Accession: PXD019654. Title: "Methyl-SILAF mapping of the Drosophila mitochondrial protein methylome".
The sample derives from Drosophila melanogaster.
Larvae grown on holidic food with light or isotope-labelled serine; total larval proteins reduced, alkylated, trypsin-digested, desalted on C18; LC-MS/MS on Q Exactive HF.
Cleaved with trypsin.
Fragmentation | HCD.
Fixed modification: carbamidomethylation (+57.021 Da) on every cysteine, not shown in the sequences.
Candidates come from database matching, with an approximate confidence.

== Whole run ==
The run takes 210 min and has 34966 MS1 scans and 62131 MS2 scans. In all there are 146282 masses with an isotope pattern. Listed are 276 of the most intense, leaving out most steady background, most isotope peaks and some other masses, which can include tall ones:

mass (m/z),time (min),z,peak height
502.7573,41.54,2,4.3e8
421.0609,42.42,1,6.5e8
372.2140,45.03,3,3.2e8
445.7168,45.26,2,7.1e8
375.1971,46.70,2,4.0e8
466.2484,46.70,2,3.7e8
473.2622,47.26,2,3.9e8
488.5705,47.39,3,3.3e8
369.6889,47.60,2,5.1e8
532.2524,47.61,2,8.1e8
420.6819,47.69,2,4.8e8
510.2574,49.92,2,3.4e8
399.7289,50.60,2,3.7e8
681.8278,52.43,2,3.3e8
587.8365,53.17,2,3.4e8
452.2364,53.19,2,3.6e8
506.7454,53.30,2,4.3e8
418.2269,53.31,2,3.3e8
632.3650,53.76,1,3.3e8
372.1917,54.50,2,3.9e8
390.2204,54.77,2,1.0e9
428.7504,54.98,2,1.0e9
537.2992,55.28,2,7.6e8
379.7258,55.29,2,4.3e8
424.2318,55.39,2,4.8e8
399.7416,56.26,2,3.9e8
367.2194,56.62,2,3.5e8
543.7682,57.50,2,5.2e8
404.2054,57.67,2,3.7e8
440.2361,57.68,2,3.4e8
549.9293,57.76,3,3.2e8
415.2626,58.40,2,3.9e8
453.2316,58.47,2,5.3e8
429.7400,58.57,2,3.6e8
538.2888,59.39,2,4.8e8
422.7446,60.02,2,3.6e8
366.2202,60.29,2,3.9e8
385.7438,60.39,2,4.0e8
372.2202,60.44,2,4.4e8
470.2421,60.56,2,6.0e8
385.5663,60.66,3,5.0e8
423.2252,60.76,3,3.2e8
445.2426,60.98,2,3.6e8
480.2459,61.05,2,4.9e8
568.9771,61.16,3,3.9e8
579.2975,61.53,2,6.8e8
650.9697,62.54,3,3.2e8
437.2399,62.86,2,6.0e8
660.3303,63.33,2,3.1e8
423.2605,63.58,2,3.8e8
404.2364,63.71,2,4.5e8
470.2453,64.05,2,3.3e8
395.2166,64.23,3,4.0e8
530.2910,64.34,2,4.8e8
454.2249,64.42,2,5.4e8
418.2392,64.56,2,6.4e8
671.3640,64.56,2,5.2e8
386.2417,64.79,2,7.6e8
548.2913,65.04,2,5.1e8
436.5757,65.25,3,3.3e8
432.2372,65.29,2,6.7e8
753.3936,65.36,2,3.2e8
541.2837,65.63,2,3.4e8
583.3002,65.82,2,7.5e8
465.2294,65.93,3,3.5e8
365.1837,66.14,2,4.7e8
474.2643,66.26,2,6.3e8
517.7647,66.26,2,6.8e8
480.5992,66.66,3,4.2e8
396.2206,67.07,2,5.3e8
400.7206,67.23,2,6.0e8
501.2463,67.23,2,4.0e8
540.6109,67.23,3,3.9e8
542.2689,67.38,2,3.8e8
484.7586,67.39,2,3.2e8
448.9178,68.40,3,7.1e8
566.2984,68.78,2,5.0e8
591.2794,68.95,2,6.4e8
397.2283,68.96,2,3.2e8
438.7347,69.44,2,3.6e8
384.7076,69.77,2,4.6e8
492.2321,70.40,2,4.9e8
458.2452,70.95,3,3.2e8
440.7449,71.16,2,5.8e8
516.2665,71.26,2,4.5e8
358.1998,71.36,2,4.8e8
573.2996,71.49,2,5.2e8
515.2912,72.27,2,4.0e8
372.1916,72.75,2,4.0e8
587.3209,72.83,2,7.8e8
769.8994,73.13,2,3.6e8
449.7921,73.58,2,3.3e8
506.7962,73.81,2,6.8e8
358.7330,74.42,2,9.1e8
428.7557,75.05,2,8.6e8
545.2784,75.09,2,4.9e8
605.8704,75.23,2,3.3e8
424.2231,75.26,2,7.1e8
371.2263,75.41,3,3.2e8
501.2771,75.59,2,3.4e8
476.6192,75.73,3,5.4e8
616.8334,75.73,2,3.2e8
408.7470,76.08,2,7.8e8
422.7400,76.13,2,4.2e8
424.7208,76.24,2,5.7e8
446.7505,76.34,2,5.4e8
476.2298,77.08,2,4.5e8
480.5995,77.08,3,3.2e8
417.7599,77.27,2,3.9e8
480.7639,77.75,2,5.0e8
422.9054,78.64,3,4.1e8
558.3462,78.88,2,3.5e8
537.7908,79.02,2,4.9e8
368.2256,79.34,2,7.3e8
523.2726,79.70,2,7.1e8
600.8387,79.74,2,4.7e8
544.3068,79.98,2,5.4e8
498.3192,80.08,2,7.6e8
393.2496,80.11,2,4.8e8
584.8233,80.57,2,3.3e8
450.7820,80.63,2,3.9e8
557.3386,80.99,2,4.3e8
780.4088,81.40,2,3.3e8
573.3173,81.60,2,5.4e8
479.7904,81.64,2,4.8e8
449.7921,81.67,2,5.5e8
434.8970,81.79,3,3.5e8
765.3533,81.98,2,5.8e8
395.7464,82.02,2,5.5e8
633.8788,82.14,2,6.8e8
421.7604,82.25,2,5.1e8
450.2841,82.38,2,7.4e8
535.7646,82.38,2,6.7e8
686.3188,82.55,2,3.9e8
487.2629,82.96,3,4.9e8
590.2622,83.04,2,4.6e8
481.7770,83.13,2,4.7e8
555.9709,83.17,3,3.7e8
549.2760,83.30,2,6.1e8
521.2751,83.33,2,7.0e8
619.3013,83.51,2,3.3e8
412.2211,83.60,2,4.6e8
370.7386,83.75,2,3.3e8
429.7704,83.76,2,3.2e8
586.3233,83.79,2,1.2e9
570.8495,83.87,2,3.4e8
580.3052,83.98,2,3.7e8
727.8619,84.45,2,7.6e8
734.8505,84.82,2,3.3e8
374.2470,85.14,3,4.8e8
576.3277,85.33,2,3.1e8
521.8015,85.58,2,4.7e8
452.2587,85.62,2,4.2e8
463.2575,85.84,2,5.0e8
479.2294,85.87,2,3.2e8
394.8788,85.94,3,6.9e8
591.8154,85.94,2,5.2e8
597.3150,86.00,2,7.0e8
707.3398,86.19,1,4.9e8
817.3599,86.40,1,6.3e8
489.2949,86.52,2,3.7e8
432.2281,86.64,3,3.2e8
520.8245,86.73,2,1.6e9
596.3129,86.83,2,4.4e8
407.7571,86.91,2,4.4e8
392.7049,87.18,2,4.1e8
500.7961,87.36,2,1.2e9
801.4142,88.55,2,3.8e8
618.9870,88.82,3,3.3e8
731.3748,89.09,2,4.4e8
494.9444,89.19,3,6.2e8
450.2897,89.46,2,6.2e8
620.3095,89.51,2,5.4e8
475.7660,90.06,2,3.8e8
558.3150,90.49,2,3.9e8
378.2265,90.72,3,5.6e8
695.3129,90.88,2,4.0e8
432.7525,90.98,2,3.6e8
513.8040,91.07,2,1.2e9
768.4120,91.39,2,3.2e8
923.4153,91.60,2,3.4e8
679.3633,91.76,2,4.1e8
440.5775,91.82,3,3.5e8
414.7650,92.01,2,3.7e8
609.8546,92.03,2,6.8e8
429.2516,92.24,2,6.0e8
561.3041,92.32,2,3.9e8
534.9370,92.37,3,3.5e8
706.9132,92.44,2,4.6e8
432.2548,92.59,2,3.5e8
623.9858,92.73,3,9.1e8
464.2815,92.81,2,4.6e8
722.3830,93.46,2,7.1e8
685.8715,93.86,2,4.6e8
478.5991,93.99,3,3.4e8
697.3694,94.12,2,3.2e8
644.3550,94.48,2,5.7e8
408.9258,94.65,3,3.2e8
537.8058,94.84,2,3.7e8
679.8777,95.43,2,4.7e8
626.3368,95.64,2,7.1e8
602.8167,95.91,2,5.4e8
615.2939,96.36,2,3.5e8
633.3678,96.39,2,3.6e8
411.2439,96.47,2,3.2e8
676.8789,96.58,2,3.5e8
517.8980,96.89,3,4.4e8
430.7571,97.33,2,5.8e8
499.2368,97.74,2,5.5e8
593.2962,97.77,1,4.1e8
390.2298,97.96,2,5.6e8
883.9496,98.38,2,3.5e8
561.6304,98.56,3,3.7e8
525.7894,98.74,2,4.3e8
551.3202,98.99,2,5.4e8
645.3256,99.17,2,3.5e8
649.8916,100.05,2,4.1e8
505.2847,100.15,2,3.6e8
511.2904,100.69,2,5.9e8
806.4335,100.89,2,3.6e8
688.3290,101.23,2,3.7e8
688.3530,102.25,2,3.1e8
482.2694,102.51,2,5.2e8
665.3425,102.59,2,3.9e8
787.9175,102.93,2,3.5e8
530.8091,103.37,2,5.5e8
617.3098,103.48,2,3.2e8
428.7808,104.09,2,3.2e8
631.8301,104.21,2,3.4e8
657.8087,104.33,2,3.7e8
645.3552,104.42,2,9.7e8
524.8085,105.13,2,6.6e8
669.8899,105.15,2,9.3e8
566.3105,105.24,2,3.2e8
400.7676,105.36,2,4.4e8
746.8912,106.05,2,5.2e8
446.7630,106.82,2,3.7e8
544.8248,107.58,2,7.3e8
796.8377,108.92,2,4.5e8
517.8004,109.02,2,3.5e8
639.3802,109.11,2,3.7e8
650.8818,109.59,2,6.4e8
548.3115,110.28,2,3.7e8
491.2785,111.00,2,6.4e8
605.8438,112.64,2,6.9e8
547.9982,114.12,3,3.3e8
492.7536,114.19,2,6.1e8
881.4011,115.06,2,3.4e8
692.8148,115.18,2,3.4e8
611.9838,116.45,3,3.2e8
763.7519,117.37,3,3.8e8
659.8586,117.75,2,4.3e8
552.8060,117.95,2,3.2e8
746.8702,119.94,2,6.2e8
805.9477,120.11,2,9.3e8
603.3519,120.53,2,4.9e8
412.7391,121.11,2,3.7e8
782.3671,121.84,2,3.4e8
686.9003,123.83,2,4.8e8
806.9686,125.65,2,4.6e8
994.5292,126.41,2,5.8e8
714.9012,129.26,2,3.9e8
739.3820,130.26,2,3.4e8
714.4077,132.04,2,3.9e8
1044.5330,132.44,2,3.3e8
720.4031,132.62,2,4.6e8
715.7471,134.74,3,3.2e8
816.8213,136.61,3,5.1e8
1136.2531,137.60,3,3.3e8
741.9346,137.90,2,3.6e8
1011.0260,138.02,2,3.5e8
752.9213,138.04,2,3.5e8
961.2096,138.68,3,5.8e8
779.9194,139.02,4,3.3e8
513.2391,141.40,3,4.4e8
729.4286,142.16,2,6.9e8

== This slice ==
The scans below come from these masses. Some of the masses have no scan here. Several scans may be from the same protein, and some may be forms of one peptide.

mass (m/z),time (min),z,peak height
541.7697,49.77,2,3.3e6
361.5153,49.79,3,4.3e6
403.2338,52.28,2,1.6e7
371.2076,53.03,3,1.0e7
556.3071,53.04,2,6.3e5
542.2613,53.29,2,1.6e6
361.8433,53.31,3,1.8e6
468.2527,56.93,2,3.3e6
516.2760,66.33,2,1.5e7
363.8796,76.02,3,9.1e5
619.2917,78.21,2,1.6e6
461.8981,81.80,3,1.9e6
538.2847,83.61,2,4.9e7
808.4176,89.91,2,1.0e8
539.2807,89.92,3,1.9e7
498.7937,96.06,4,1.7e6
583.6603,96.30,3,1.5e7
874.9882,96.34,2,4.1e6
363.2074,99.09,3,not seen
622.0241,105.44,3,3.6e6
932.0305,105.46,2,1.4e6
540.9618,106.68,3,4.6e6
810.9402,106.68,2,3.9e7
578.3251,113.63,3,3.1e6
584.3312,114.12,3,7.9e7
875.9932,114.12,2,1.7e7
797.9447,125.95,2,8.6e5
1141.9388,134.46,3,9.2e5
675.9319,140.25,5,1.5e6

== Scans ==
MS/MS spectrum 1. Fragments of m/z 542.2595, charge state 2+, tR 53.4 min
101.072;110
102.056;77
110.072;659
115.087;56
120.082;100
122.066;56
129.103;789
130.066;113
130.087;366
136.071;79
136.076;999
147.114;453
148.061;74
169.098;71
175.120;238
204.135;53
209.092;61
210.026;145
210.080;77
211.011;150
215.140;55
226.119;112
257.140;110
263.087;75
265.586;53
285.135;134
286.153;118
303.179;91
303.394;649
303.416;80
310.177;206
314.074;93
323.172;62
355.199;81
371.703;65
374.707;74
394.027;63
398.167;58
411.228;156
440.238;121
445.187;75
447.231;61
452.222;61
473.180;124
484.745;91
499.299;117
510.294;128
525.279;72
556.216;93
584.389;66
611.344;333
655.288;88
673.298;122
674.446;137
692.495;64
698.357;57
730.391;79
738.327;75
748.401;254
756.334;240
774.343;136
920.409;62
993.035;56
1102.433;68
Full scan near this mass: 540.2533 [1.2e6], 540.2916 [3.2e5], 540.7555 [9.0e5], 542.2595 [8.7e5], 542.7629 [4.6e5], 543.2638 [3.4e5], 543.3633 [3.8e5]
Suggested sequence: N(+0.98)GYHTVTYK
Confidence: 0.99
Alternative assignments: none in contention
Labelled peaks: imm. H (110.072) | y1-H2O (129.103) | y1-NH3 (130.087) | imm. Y (136.076) | y1 (147.114) | y2 (310.177) | y6++ (374.707) | y3 (411.228) | a4 (445.187) | y7-H2O++ (447.231) | b4 (473.180) | y8++ (484.745) | y4 (510.294) | b5-H2O (556.216) | y5 (611.344) | b6-H2O (655.288) | b6 (673.298) | y6-H2O (730.391) | y6 (748.401) | b7-H2O (756.334) | b7 (774.343)

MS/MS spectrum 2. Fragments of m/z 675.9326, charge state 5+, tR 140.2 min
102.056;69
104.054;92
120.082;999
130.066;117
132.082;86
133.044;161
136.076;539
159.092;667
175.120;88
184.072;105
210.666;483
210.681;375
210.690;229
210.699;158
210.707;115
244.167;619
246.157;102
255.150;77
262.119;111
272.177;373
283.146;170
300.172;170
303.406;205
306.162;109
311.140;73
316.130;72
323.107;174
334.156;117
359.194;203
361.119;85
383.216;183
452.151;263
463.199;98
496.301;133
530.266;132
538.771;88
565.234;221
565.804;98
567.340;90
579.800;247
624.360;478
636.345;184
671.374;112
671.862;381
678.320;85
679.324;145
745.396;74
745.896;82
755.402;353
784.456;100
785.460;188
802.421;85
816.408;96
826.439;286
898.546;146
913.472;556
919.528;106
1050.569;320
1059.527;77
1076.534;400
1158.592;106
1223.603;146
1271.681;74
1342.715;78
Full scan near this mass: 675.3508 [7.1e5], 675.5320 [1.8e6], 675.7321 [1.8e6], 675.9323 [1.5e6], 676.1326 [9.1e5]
Suggested sequence: LGLEEHHSVGVLAFNCAEWFYSAMGAIHAR as its M+3 isotope
Confidence: 0.98
Alternative assignments: none in contention
Labelled peaks: imm. E (102.056) | imm. M (104.054) | imm. F (120.082) | imm. C(cam) (133.044) | imm. Y (136.076) | imm. W (159.092) | y1 (175.120) | y2 (246.157) | int FN (262.119) | int FY-CO (283.146) | int WF-CO (306.162) | int FY (311.140) | int EW (316.130) | int WF (334.156) | int CAE (361.119) | y3 (383.216) | int EWF (463.199) | y4 (496.301) | b10++ (530.266) | y10++ (538.771) | y5 (567.340) | b11++ (579.800) | y6 (624.360) | b12++ (636.345) | b13++ (671.862) | b14++ (745.396) | b14++ 13C (745.896) | y7 (755.402) | b15++ (802.421) | b7 (816.408) | y8 (826.439) | y9 (913.472) | b10 (1059.527) | y10 (1076.534) | b11 (1158.592) | y11 (1223.603) | b12 (1271.681) | b13 (1342.715)

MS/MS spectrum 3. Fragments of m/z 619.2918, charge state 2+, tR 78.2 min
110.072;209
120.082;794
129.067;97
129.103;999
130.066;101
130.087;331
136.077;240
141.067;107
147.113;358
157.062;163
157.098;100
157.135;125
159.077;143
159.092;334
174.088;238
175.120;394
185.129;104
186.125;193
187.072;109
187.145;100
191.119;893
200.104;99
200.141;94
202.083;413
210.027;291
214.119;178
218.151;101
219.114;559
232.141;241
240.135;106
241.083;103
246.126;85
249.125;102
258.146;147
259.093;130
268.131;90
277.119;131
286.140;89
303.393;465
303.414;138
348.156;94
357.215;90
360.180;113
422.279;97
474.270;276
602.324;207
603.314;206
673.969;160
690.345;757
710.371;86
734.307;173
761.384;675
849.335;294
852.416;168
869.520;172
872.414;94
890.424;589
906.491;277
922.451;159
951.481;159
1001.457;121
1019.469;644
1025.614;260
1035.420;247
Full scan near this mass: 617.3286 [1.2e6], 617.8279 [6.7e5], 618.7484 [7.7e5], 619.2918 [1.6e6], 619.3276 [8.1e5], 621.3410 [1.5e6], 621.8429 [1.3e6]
Suggested sequence: AFEEASELEGR
Confidence: 0.99
Alternative assignments: none in contention
Labelled peaks: imm. F (120.082) | int AS-H2O (141.067) | int AS (159.077) | y1 (175.120) | int EG (187.072) | a2 (191.119) | b2 (219.114) | y2 (232.141) | int EE-H2O (241.083) | int FE-CO (249.125) | int EE (259.093) | int FE (277.119) | b3 (348.156) | y4 (474.270) | y5 (603.314) | y6 (690.345) | y7 (761.384) | y8-H2O (872.414) | y8 (890.424) | y9-H2O (1001.457) | y9 (1019.469)

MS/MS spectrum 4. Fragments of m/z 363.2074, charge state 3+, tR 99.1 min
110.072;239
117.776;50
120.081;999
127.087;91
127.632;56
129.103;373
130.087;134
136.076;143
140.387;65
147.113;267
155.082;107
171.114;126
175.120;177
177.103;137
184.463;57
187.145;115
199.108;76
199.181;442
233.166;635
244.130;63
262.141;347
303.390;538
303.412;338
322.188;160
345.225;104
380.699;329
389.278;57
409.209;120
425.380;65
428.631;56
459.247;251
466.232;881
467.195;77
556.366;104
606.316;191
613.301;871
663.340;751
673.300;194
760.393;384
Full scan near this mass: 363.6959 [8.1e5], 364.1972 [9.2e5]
Suggested sequence: LLTPGFHFR
Confidence: 0.99
Alternative assignments: none in contention
Labelled peaks: imm. H (110.072) | imm. F (120.081) | y1 (175.120) | a2 (199.181) | y2 (322.188) | y6++ (380.699) | y3 (459.247) | y4 (606.316) | y5 (663.340) | y6 (760.393)

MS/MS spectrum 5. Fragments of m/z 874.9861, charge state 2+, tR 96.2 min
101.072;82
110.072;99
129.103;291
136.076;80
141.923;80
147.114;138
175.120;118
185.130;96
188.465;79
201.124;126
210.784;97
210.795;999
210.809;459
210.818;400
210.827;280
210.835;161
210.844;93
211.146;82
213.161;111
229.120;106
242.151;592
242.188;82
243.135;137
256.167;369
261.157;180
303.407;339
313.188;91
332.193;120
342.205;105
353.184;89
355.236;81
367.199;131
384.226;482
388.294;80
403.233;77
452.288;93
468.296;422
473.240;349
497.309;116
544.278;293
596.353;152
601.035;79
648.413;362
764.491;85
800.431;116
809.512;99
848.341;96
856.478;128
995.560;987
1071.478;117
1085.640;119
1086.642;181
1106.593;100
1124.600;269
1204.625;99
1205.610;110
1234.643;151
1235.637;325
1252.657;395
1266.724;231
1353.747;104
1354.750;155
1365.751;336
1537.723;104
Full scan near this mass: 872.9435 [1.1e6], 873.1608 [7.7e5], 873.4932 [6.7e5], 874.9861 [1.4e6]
Suggested sequence: AAIQIQEPYSPYLKK
Confidence: 0.99
Alternative assignments: none in contention
Labelled peaks: imm. Q (101.072) | y1-H2O (129.103) | imm. Y (136.076) | y1 (147.114) | b3 (256.167) | int AIQ (313.188) | int IQI (355.236) | b4-NH3 (367.199) | b4 (384.226) | y3 (388.294) | b5 (497.309) | y5 (648.413) | y8 (995.560) | y9-H2O (1106.593) | y9 (1124.600) | y10-H2O (1234.643) | y10-NH3 (1235.637) | y10 (1252.657) | y11 (1365.751)

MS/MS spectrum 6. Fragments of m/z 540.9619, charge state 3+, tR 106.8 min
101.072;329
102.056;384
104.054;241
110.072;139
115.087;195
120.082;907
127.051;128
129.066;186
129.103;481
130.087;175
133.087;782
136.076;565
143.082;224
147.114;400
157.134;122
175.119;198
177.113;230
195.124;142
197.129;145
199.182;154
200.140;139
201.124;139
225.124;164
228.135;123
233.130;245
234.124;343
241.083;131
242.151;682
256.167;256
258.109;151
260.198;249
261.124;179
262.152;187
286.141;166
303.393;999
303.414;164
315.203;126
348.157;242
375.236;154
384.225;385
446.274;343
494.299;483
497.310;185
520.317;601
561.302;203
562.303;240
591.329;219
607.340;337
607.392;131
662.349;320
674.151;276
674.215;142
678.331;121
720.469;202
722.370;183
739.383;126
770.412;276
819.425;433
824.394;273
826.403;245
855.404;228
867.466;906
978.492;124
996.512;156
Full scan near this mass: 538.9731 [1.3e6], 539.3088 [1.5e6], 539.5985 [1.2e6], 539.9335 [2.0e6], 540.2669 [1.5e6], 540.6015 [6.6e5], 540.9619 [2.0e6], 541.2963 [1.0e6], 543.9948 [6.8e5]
Relative to scan 5, the neutral mass is about 128.09 Da lighter. Shared peaks include scan 5's b3, b4, b5 and y1. Moved by the same mass: that scan's y3 to 260.198 (y2 here), y5 to 520.317 (y4 here), y8 to 867.466 (y7 here), y9 to 996.512 (y8 here).
Suggested sequence: AAIQIQEPYSPYLK
Confidence: 0.99
Alternative assignments: none in contention
Labelled peaks: imm. Q (101.072) | imm. E (102.056) | a2 (115.087) | y1-H2O (129.103) | y1-NH3 (130.087) | imm. Y (136.076) | b2 (143.082) | y1 (147.114) | b3 (256.167) | y2 (260.198) | int PYS (348.157) | b4 (384.225) | b5 (497.310) | y4 (520.317) | y6 (770.412) | y7 (867.466) | y8-H2O (978.492) | y8 (996.512)
Probable co-eluting peptide: ELRDYFMTDAISR/3 at m/z 539.60, with y1 (175.119) | y2 (262.152) | y3 (375.236) | y4 (446.274) | y5 (561.302) | y6 (662.349) | b6 (824.394)

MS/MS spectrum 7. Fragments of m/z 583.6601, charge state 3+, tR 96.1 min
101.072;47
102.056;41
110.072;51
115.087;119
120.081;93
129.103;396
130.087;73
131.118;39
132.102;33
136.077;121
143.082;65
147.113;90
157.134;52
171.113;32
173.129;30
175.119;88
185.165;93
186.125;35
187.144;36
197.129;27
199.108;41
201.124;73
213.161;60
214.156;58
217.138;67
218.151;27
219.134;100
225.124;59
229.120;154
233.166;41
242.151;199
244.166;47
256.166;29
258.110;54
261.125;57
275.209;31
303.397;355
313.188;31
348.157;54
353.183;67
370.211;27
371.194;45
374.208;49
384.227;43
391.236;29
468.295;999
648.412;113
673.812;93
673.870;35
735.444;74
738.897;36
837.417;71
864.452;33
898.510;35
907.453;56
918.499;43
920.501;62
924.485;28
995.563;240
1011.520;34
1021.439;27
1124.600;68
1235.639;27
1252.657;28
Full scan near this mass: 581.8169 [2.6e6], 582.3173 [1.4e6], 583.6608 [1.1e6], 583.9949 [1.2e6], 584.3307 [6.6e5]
The same neutral mass as scan 5, in a different charge state and at about the same time. Recurring here: scan 5's b3, b4, y1, y5, y8, y9 and y10.
Suggested sequence: AAIQIQEPYSPYLKK
Confidence: 0.99
Alternative assignments: none in contention
Labelled peaks: imm. Q (101.072) | imm. E (102.056) | a2 (115.087) | y1-H2O (129.103) | y1-NH3 (130.087) | imm. Y (136.077) | b2 (143.082) | y1 (147.113) | b3 (256.166) | y2 (275.209) | int AIQ (313.188) | int PYS (348.157) | int IQE-H2O (353.183) | int QIQ (370.211) | int IQE (371.194) | int PYL (374.208) | b4 (384.227) | y5 (648.412) | y6 (735.444) | y12-NH3++ (738.897) | y7 (898.510) | y8 (995.563) | y9 (1124.600) | y10-NH3 (1235.639) | y10 (1252.657)

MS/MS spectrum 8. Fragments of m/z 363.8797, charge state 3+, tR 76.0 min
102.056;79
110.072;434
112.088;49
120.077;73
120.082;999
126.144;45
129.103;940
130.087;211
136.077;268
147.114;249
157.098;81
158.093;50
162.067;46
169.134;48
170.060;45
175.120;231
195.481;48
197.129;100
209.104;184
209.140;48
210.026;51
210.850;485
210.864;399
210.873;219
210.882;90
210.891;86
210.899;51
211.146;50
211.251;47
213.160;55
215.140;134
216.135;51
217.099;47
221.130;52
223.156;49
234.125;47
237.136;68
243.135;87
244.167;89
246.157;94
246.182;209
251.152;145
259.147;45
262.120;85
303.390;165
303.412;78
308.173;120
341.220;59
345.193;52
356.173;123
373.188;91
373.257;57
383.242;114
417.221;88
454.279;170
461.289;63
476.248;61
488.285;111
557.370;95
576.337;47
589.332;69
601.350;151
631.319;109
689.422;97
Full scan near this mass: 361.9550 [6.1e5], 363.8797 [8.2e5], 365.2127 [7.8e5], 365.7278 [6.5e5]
Suggested sequence: KFNVFAHVK
Confidence: 0.99
Alternative assignments: none in contention
Labelled peaks: imm. H (110.072) | imm. F (120.082) | y1-H2O (129.103) | y1-NH3 (130.087) | y1 (147.114) | y2 (246.182) | b2-NH3 (259.147) | int AHV (308.173) | b6-H2O++ (345.193) | int FAH (356.173) | b3-NH3 (373.188) | y3 (383.242) | y4 (454.279) | y5 (601.350)

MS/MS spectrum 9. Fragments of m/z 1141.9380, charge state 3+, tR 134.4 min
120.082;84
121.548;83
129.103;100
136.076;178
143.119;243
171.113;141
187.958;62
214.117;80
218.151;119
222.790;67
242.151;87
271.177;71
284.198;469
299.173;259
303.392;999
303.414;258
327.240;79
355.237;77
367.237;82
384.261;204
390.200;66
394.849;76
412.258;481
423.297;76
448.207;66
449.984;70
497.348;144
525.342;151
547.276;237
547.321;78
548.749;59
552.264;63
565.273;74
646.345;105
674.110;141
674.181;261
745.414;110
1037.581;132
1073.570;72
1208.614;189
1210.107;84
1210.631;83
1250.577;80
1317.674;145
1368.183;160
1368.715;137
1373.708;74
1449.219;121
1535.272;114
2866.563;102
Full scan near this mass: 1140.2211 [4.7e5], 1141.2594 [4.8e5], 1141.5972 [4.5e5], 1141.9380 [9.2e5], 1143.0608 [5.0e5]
Suggested sequence: GIIAGIYTTNSADAVQHVLESSHAQIVVVDDAK as its M+2 isotope
Confidence: 0.60
Alternative assignments: GIIAGIYTTNSADAVQ(+0.98)HVLESSHAQIVVVDDAK as its M+1 isotope (confidence 0.25)
The 1 Da shift has two readings: isotope or deamidation.
Labelled peaks for the leading candidate: y1-H2O (129.103) | imm. Y (136.076) | a2 (143.119) | b2 (171.113) | y2 (218.151) | int IAG (242.151) | b3 (284.198) | int AVQ (299.173) | a4 (327.240) | b4 (355.237) | a5 (384.261) | b5 (412.258) | y4 (448.207) | a6 (497.348) | b6 (525.342) | y5 (547.276) | y6 (646.345) | y7 (745.414) | b11-H2O (1073.570) | b24-NH3++ (1210.107) | y13 (1368.715) | y27++ (1449.219)

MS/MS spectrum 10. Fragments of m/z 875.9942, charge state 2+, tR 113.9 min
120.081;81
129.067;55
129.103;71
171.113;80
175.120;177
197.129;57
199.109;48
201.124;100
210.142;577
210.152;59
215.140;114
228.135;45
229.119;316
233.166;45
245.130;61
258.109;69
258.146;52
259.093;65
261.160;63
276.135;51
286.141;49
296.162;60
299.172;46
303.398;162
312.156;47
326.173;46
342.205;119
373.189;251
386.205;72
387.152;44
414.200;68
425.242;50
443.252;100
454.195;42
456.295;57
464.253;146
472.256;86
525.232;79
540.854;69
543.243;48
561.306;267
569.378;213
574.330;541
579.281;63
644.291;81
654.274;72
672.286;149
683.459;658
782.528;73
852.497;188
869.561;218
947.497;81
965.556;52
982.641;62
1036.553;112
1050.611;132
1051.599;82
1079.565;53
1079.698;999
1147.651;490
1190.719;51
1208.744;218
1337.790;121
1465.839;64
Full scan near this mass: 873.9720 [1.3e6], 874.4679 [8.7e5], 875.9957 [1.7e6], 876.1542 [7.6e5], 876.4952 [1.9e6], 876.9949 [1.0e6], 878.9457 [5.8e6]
Suggested sequence: DGIGAEEPISVPGLLKR
Confidence: 0.99
Alternative assignments: none in contention
Labelled peaks: y1 (175.120) | int GIG (228.135) | int GAE (258.109) | a3 (258.146) | b3 (286.141) | int GIGA (299.172) | a5 (386.205) | int GAEE (387.152) | b5 (414.200) | b6-H2O (525.232) | b6 (543.243) | y5-NH3 (569.378) | a7 (644.291) | b7-H2O (654.274) | b7 (672.286) | y6 (683.459) | y7 (782.528) | y8 (869.561) | y9 (982.641) | y10 (1079.698) | y11-H2O (1190.719) | y11 (1208.744) | y12 (1337.790) | y14 (1465.839)

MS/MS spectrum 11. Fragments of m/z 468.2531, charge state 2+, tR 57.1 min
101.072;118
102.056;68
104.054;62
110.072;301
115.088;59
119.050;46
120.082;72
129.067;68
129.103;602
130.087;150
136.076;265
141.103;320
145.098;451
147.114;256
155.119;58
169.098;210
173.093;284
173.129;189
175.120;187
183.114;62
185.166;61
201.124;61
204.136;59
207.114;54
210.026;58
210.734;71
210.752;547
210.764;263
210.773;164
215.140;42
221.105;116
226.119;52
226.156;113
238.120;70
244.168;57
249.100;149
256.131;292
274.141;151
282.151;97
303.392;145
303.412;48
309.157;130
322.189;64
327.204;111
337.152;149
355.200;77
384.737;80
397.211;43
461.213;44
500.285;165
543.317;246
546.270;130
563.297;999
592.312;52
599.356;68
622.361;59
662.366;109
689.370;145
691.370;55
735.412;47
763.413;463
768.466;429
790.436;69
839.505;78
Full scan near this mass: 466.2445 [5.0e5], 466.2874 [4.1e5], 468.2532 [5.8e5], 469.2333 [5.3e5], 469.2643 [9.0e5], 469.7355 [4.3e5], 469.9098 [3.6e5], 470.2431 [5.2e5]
Suggested sequence: TATVPQYR
Confidence: 0.98
Alternative assignments: none in contention
Labelled peaks: imm. Q (101.072) | imm. Y (136.076) | a2 (145.098) | b2 (173.093) | y1 (175.120) | b3-H2O (256.131) | b3 (274.141) | y4++ (282.151) | b4-H2O (355.200) | y4-NH3 (546.270) | y4 (563.297) | y5 (662.366) | y6 (763.413)

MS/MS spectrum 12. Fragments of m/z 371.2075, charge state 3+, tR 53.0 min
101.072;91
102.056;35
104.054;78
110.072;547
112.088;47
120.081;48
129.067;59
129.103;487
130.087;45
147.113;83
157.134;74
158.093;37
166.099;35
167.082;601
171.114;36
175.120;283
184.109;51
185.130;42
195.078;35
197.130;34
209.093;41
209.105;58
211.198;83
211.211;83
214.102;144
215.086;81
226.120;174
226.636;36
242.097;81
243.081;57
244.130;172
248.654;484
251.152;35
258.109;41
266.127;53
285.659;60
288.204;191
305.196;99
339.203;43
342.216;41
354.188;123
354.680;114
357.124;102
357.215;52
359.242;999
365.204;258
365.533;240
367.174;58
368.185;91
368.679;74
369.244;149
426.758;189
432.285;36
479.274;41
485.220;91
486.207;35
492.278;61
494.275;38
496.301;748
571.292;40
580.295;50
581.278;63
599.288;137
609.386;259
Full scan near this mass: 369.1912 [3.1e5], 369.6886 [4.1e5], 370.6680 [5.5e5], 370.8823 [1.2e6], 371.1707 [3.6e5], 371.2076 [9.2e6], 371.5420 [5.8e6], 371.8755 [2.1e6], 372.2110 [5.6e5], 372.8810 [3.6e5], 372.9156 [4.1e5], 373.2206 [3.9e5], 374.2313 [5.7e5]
Suggested sequence: QMDKIHAIR
Confidence: 0.99
Alternative assignments: none in contention
Labelled peaks: a1 (101.072) | imm. M (104.054) | imm. H (110.072) | imm. R-NH3 (112.088) | int AI-CO (157.134) | y1-NH3 (158.093) | y1 (175.120) | int AI (185.130) | int HA (209.105) | b2-H2O (242.097) | b2-NH3 (243.081) | int DK (244.130) | y4++ (248.654) | int IH (251.152) | y2 (288.204) | y5++ (305.196) | y3-NH3 (342.216) | b3-H2O (357.124) | int DKI (357.215) | y3 (359.242) | prec-H2O+++ (365.204) | prec-NH3+++ (365.533) | b6-H2O++ (368.185) | b6-NH3++ (368.679) | y6++ (369.244) | y7++ (426.758) | y4-NH3 (479.274) | b4-H2O (485.220) | b4-NH3 (486.207) | y8++ (492.278) | int DKIH (494.275) | y4 (496.301) | b5-NH3 (599.288) | y5 (609.386)

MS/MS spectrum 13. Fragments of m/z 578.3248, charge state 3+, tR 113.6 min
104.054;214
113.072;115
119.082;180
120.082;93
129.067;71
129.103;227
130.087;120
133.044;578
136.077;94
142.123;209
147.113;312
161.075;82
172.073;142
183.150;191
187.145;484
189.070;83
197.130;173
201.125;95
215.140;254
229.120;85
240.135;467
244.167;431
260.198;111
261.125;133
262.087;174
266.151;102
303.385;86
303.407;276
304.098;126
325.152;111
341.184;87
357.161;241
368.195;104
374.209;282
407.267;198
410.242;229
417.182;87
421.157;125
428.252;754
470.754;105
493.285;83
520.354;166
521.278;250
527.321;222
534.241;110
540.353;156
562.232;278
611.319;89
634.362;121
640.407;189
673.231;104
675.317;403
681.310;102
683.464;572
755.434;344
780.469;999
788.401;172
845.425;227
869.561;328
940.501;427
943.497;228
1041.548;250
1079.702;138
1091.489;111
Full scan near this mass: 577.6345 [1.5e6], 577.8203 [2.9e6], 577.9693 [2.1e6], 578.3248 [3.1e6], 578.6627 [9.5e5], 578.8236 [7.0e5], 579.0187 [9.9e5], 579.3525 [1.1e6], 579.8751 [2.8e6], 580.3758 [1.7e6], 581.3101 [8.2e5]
Suggested sequence: D(-18.01)GIGAEEPISVPGLLKR
Confidence: 0.30
Alternative assignments: none in contention
Labelled peaks: a3 (240.135) | b4 (325.152) | y10++ (540.353) | y6 (683.464) | y8 (869.561) | y10 (1079.702)

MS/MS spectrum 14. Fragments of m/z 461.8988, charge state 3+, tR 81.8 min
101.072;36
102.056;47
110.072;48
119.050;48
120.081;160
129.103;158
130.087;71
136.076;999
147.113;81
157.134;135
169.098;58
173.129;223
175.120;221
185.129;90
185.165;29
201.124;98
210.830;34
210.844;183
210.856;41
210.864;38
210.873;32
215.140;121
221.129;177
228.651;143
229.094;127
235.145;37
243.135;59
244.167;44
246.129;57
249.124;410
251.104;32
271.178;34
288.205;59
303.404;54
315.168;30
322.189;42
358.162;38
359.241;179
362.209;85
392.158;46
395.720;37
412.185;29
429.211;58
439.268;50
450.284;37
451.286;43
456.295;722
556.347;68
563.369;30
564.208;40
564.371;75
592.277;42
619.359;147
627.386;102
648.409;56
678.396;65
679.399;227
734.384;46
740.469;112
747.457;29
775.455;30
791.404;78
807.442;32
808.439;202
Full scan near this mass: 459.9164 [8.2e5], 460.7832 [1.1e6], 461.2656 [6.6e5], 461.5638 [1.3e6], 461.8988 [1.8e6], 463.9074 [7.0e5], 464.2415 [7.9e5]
Suggested sequence: TVNNYGDYPALR as its M+1 isotope
Confidence: 0.99
Alternative assignments: none in contention
Labelled peaks: imm. Y (136.076) | int AL-CO (157.134) | int PA (169.098) | a2 (173.129) | y1 (175.120) | int AL (185.129) | b2 (201.124) | y4++ (228.651) | int NN (229.094) | y2-NH3 (271.178) | y2 (288.205) | b3 (315.168) | y3 (359.241) | int NNY (392.158) | b4-NH3 (412.185) | b4 (429.211) | y4-NH3 (439.268) | y4 (456.295) | b5 (592.277) | y5 (619.359) | y6 (734.384) | y7 (791.404)

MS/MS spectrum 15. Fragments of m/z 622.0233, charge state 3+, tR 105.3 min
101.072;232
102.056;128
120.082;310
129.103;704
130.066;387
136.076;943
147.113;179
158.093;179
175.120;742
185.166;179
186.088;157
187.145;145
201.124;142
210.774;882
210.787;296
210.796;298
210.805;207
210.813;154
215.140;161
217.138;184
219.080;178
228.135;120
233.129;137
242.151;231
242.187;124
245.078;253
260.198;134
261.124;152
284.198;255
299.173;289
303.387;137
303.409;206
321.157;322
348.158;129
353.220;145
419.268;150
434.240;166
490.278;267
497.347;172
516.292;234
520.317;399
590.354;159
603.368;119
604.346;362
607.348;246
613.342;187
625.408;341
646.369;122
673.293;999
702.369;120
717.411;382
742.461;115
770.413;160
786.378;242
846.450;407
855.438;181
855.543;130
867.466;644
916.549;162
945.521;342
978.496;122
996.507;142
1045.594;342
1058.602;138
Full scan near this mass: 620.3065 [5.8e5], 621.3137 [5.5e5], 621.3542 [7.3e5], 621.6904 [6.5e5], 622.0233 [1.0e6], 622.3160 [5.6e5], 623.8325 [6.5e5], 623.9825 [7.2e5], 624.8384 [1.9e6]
Suggested sequence: LKAAIQIQEPYSPYLK as its M+2 isotope
Confidence: 0.99
Alternative assignments: none in contention
Labelled peaks: imm. Q (101.072) | imm. E (102.056) | y1-H2O (129.103) | imm. Y (136.076) | y1 (147.113) | b2 (242.187) | y2 (260.198) | int PYS (348.158) | y7++ (434.240) | b5 (497.347) | y4 (520.317) | y5 (607.348) | b6 (625.408) | y6 (770.413) | y7 (867.466) | y8-H2O (978.496) | y8 (996.507)

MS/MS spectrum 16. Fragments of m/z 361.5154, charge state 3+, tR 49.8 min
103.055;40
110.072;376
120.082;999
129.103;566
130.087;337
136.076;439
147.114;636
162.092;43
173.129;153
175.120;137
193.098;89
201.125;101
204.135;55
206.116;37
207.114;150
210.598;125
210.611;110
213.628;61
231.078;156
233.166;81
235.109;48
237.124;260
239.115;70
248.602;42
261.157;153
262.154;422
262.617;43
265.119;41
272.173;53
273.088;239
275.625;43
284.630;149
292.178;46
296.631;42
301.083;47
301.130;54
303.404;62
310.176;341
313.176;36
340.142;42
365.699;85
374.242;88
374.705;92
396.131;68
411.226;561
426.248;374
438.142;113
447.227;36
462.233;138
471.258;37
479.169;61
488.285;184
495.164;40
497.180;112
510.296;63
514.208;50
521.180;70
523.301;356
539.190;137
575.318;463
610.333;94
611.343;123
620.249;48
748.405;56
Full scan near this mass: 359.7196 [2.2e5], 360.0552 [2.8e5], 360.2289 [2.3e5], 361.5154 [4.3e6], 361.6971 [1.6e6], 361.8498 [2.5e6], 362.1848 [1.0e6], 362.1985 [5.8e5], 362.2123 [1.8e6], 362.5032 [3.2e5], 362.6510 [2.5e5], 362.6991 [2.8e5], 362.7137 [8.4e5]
Against scan 1, this peptide measures about 0.98 Da lighter. Recurring here: that scan's y1, y2, y3, y4, y5, y6 and y6++.
Suggested sequence: NGYHTVTYK
Confidence: 0.99
Alternative assignments: none in contention
Labelled peaks: imm. H (110.072) | y1-H2O (129.103) | y1-NH3 (130.087) | imm. Y (136.076) | y1 (147.114) | y3++ (206.116) | y2 (310.176) | y6-H2O++ (365.699) | y6++ (374.705) | y3 (411.226) | y7-H2O++ (447.227) | y4 (510.296) | y5 (611.343) | y6 (748.405)
Probable co-eluting peptide: FSNLGGK/2 at m/z 361.70, with y2 (204.135) | b2 (235.109) | y3 (261.157) | y4 (374.242) | y5 (488.285) | y6 (575.318)

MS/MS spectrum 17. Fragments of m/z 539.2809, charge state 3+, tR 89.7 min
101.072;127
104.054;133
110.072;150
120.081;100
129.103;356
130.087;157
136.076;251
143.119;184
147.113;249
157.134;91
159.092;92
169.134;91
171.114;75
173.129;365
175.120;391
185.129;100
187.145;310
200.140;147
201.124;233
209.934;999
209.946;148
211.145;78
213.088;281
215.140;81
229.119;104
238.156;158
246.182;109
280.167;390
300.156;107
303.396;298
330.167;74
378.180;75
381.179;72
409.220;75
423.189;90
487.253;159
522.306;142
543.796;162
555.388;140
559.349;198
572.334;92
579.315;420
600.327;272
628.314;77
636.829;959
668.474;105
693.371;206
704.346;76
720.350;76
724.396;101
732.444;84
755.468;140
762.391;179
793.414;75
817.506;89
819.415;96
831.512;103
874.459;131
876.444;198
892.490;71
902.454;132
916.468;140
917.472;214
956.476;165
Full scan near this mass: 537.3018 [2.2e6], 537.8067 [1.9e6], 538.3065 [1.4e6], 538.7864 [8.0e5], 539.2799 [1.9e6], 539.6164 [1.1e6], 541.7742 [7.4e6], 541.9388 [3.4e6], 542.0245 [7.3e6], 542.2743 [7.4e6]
Suggested sequence: (+42.01)-STIDALYNRPGPNR
Confidence: 0.90
Alternative assignments: none in contention
Labelled peaks: imm. Y (136.076) | y1 (175.120) | b2-H2O (213.088) | int IDA (300.156) | int TID (330.167) | y8++ (487.253) | y9++ (543.796) | y10++ (579.315) | y11-NH3++ (628.314) | y11++ (636.829) | y12++ (693.371) | y7-NH3 (793.414) | y8-NH3 (956.476)
Probable co-eluting peptide: GITHLPIVVK/2 at m/z 538.85, with y1 (147.113) | b2 (171.114) | y2 (246.182) | b4 (409.220) | b5 (522.306) | y5 (555.388) | y6 (668.474) | b7 (732.444) | b8 (831.512)

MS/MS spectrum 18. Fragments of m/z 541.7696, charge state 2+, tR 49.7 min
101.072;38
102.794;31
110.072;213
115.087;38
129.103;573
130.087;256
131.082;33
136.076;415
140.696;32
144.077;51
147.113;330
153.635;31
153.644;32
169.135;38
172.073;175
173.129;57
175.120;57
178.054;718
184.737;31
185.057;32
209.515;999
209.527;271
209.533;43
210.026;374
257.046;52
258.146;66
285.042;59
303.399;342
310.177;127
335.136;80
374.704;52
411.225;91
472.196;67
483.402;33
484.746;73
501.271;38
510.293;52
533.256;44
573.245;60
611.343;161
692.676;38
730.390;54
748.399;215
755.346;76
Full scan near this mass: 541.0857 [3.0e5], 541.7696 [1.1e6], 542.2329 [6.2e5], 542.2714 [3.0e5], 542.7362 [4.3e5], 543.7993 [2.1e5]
The same neutral mass as scan 16, in a different charge state and at about the same time. Recurring here: scan 16's y1, y2, y3, y4, y5, y6 and y6++.
Suggested sequence: NGYHTVTYK
Confidence: 0.99
Alternative assignments: none in contention
Labelled peaks: imm. H (110.072) | y1-H2O (129.103) | y1-NH3 (130.087) | imm. Y (136.076) | a2 (144.077) | y1 (147.113) | b2 (172.073) | y2 (310.177) | b3 (335.136) | y6++ (374.704) | y3 (411.225) | b4 (472.196) | y8++ (484.746) | y4 (510.293) | prec-NH3++ (533.256) | b5 (573.245) | y5 (611.343) | y6-H2O (730.390) | y6 (748.399) | b7-H2O (755.346)

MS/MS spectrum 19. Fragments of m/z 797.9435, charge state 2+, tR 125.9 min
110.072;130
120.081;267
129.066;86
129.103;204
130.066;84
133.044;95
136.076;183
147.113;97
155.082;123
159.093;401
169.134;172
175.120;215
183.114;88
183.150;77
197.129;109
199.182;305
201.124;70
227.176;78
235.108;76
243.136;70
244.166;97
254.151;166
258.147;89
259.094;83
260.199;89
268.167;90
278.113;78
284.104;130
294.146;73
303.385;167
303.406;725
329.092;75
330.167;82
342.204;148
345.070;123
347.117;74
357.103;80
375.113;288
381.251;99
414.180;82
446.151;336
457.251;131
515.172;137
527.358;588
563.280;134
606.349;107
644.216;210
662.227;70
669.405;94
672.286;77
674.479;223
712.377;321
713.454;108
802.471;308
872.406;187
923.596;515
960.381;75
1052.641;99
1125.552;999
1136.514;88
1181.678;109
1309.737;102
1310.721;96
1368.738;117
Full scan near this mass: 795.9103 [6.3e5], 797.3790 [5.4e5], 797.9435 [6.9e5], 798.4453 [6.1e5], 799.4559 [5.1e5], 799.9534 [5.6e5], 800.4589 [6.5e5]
Compared with scan 10, the neutral mass is about 156.10 Da lighter. Shared peaks include that scan's b7. Shifted by that mass: scan 10's y6 to 527.358 (y5 here), y8 to 713.454 (y7 here), y10 to 923.596 (y9 here), y11 to 1052.641 (y10 here), y12 to 1181.678 (y11 here).
Suggested sequence: DGIGAEEPISVPGLLK
Confidence: 0.99
Alternative assignments: none in contention
Labelled peaks: y1-H2O (129.103) | y1 (147.113) | a3 (258.147) | y2 (260.199) | y5 (527.358) | b7 (672.286) | y7 (713.454) | y9 (923.596) | y10 (1052.641) | y11 (1181.678) | y13 (1309.737)

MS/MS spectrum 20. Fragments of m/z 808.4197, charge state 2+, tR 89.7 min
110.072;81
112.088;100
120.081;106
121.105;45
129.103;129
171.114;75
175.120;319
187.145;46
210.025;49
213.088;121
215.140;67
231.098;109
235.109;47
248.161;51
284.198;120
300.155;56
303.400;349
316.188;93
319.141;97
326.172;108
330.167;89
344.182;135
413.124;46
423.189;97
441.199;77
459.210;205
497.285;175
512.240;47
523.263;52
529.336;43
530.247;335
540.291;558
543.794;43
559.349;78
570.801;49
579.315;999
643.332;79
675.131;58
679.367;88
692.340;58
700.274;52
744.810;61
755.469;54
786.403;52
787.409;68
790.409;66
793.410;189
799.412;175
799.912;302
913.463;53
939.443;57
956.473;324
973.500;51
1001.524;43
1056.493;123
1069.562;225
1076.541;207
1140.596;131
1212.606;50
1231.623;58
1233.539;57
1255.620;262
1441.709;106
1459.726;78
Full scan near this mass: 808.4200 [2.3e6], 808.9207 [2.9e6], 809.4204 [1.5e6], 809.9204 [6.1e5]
The same neutral mass as scan 17, at another charge and at about the same time. The peaks in common include scan 17's y1, y9++ and y10++.
Suggested sequence: (+42.01)-STIDALYNRPGPNR
Confidence: 0.99
Alternative assignments: none in contention
Labelled peaks: imm. R-NH3 (112.088) | y1 (175.120) | int TI-CO (187.145) | b2-H2O (213.088) | int TI (215.140) | b2 (231.098) | int IDA (300.155) | a3 (316.188) | b3-H2O (326.172) | int TID (330.167) | b3 (344.182) | b4-H2O (441.199) | b4 (459.210) | b5-H2O (512.240) | y5-NH3 (523.263) | b5 (530.247) | y5 (540.291) | y9++ (543.794) | y10-NH3++ (570.801) | y10++ (579.315) | b6 (643.332) | y6-NH3 (679.367) | y7-NH3 (793.410) | prec-H2O++ (799.412) | prec-H2O++ 13C (799.912) | y8-NH3 (956.473) | y8 (973.500) | y9-NH3 (1069.562) | b9 (1076.541) | y10-NH3 (1140.596) | b11-H2O (1212.606) | y11-NH3 (1255.620) | b13 (1441.709)

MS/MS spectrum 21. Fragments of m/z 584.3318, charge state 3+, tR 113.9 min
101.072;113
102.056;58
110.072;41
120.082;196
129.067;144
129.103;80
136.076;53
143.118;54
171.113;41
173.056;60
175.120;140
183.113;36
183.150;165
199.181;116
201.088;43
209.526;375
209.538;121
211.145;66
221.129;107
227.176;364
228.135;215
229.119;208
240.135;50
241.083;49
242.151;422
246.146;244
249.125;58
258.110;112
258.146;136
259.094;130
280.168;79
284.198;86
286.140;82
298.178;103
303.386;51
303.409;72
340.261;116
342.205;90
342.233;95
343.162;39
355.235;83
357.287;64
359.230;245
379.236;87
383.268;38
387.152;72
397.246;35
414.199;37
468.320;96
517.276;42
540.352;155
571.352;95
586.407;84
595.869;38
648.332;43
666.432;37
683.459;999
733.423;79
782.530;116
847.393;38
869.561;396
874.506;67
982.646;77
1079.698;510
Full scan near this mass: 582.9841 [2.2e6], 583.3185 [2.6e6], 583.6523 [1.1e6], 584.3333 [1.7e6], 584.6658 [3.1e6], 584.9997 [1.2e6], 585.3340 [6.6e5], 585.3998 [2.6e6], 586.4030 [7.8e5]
The same neutral mass as scan 10, at another charge and at about the same time. Recurring here: that scan's b3, b5, y1, y6, y7, y8, y9 and y10.
Suggested sequence: DGIGAEEPISVPGLLKR
Confidence: 0.99
Alternative assignments: none in contention
Labelled peaks: imm. E (102.056) | b2 (173.056) | y1 (175.120) | int GIG (228.135) | int IGA (242.151) | int GAE (258.110) | a3 (258.146) | int PIS-H2O (280.168) | int GLL (284.198) | b3 (286.140) | int PIS (298.178) | y6++ (342.233) | b4 (343.162) | int GAEE (387.152) | int PISV (397.246) | b5 (414.199) | y10++ (540.352) | y5 (586.407) | y11-H2O++ (595.869) | y6-NH3 (666.432) | y6 (683.459) | y14++ (733.423) | y7 (782.530) | y8 (869.561) | y9 (982.646) | y10 (1079.698)

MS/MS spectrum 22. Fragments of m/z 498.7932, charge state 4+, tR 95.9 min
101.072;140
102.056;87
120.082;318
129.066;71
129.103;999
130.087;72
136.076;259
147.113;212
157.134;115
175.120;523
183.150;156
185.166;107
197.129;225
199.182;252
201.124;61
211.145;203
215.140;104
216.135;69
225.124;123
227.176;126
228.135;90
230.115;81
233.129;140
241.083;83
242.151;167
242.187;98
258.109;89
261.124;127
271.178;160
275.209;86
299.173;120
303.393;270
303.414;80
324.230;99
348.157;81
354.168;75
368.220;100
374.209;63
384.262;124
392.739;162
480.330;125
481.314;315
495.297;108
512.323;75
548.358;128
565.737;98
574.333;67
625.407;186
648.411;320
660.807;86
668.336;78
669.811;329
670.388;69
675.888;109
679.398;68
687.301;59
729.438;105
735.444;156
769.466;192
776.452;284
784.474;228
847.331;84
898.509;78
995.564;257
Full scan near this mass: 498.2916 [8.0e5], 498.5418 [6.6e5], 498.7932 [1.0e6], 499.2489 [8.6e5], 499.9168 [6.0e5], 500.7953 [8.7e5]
Suggested sequence: LKAAIQIQEPYSPYLKK as its M+2 isotope
Confidence: 0.98
Alternative assignments: none in contention
Labelled peaks: imm. Q (101.072) | imm. E (102.056) | y1-H2O (129.103) | y1-NH3 (130.087) | imm. Y (136.076) | y1 (147.113) | b2 (242.187) | y2 (275.209) | b4 (384.262) | b6 (625.407) | y5 (648.411) | y6 (735.444) | y7 (898.509) | y8 (995.564)

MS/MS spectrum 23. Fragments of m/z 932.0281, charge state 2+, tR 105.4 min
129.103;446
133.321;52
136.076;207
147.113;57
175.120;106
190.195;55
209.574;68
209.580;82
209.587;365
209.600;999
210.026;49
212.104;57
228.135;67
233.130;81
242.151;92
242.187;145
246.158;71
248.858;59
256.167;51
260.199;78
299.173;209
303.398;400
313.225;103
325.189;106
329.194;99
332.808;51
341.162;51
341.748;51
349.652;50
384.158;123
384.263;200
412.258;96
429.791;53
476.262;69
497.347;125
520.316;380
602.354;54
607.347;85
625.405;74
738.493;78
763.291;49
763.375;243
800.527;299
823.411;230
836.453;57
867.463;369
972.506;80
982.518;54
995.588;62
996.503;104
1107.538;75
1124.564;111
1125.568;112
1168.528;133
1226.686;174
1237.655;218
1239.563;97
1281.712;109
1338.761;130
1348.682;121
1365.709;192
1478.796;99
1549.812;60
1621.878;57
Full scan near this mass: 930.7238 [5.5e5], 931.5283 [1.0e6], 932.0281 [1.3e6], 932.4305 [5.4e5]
Suggested sequence: LKAAIQIQEPYSPYLK as its M+1 isotope
Confidence: 0.99
Alternative assignments: none in contention
Labelled peaks: y1-H2O (129.103) | imm. Y (136.076) | y1 (147.113) | b2 (242.187) | int AAI (256.167) | y2 (260.199) | b3 (313.225) | b4 (384.263) | b5 (497.347) | y4 (520.316) | y5 (607.347) | b6 (625.405) | b7 (738.493) | y7 (867.463) | b9 (995.588) | y8 (996.503) | y9-NH3 (1107.538) | y9 (1124.564) | y9 13C (1125.568) | y10 (1237.655) | y11-NH3 (1348.682) | y11 (1365.709) | y12 (1478.796)

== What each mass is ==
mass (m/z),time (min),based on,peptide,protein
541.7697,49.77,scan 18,NGYHTVTYK,bgm
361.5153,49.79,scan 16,NGYHTVTYK,bgm
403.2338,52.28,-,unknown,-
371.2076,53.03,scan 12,QMDKIHAIR,bgm
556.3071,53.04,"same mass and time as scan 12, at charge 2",QMDKIHAIR,bgm
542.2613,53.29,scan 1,N(+0.98)GYHTVTYK,bgm
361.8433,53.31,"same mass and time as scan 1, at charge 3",N(+0.98)GYHTVTYK,bgm
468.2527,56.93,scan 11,TATVPQYR,"Uncharacterized protein, isoform D (A1Z7S4)"
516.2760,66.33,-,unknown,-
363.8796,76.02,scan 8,KFNVFAHVK,"Uncharacterized protein, isoform D (A1Z7S4)"
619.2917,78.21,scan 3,AFEEASELEGR,Cyp4s3
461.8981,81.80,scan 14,TVNNYGDYPALR as its M+1 isotope,bgm
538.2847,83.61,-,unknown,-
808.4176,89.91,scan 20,(+42.01)-STIDALYNRPGPNR,bgm
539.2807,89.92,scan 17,(+42.01)-STIDALYNRPGPNR,bgm
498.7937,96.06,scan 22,LKAAIQIQEPYSPYLKK as its M+2 isotope,bgm
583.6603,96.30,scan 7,AAIQIQEPYSPYLKK,bgm
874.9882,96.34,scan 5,AAIQIQEPYSPYLKK,bgm
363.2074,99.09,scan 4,LLTPGFHFR,Cyp4s3
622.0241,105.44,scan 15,LKAAIQIQEPYSPYLK as its M+2 isotope,bgm
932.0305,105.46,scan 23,LKAAIQIQEPYSPYLK as its M+1 isotope,bgm
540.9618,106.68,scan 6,AAIQIQEPYSPYLK,bgm
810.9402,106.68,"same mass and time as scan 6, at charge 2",AAIQIQEPYSPYLK,bgm
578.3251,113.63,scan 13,D(-18.01)GIGAEEPISVPGLLKR (only a guess),"bgm, if the peptide is right"
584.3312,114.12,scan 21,DGIGAEEPISVPGLLKR,bgm
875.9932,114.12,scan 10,DGIGAEEPISVPGLLKR,bgm
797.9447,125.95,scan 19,DGIGAEEPISVPGLLK,bgm
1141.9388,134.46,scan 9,GIIAGIYTTNSADAVQHVLESSHAQIVVVDDAK as its M+2 isotope (uncertain),bgm
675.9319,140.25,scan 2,LGLEEHHSVGVLAFNCAEWFYSAMGAIHAR as its M+3 isotope,bgm

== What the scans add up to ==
- Scans 1, 2, 5, 6, 7, 9, 10, 12, 14, 15, 16, 17, 18, 19, 20, 21, 22 and 23: 12 peptides of Very long-chain-fatty-acid--CoA ligase bubblegum (bgm, Q9V3S9). These scans cover residues 2-15, 38-66, 72-80, 96-167 and 173-189 of its 666 residues. Scan 13 may belong here too.
- Scans 3 and 4: 2 peptides of Probable cytochrome P450 4s3 (Cyp4s3, Q9VXY0). These scans cover residues 126-134 and 333-343 of its 495 residues.
- Scans 8 and 11: 2 peptides of Uncharacterized protein, isoform D (anon-WO0242455.53, A1Z7S4). These scans cover residues 14-22 and 57-64 of its 322 residues.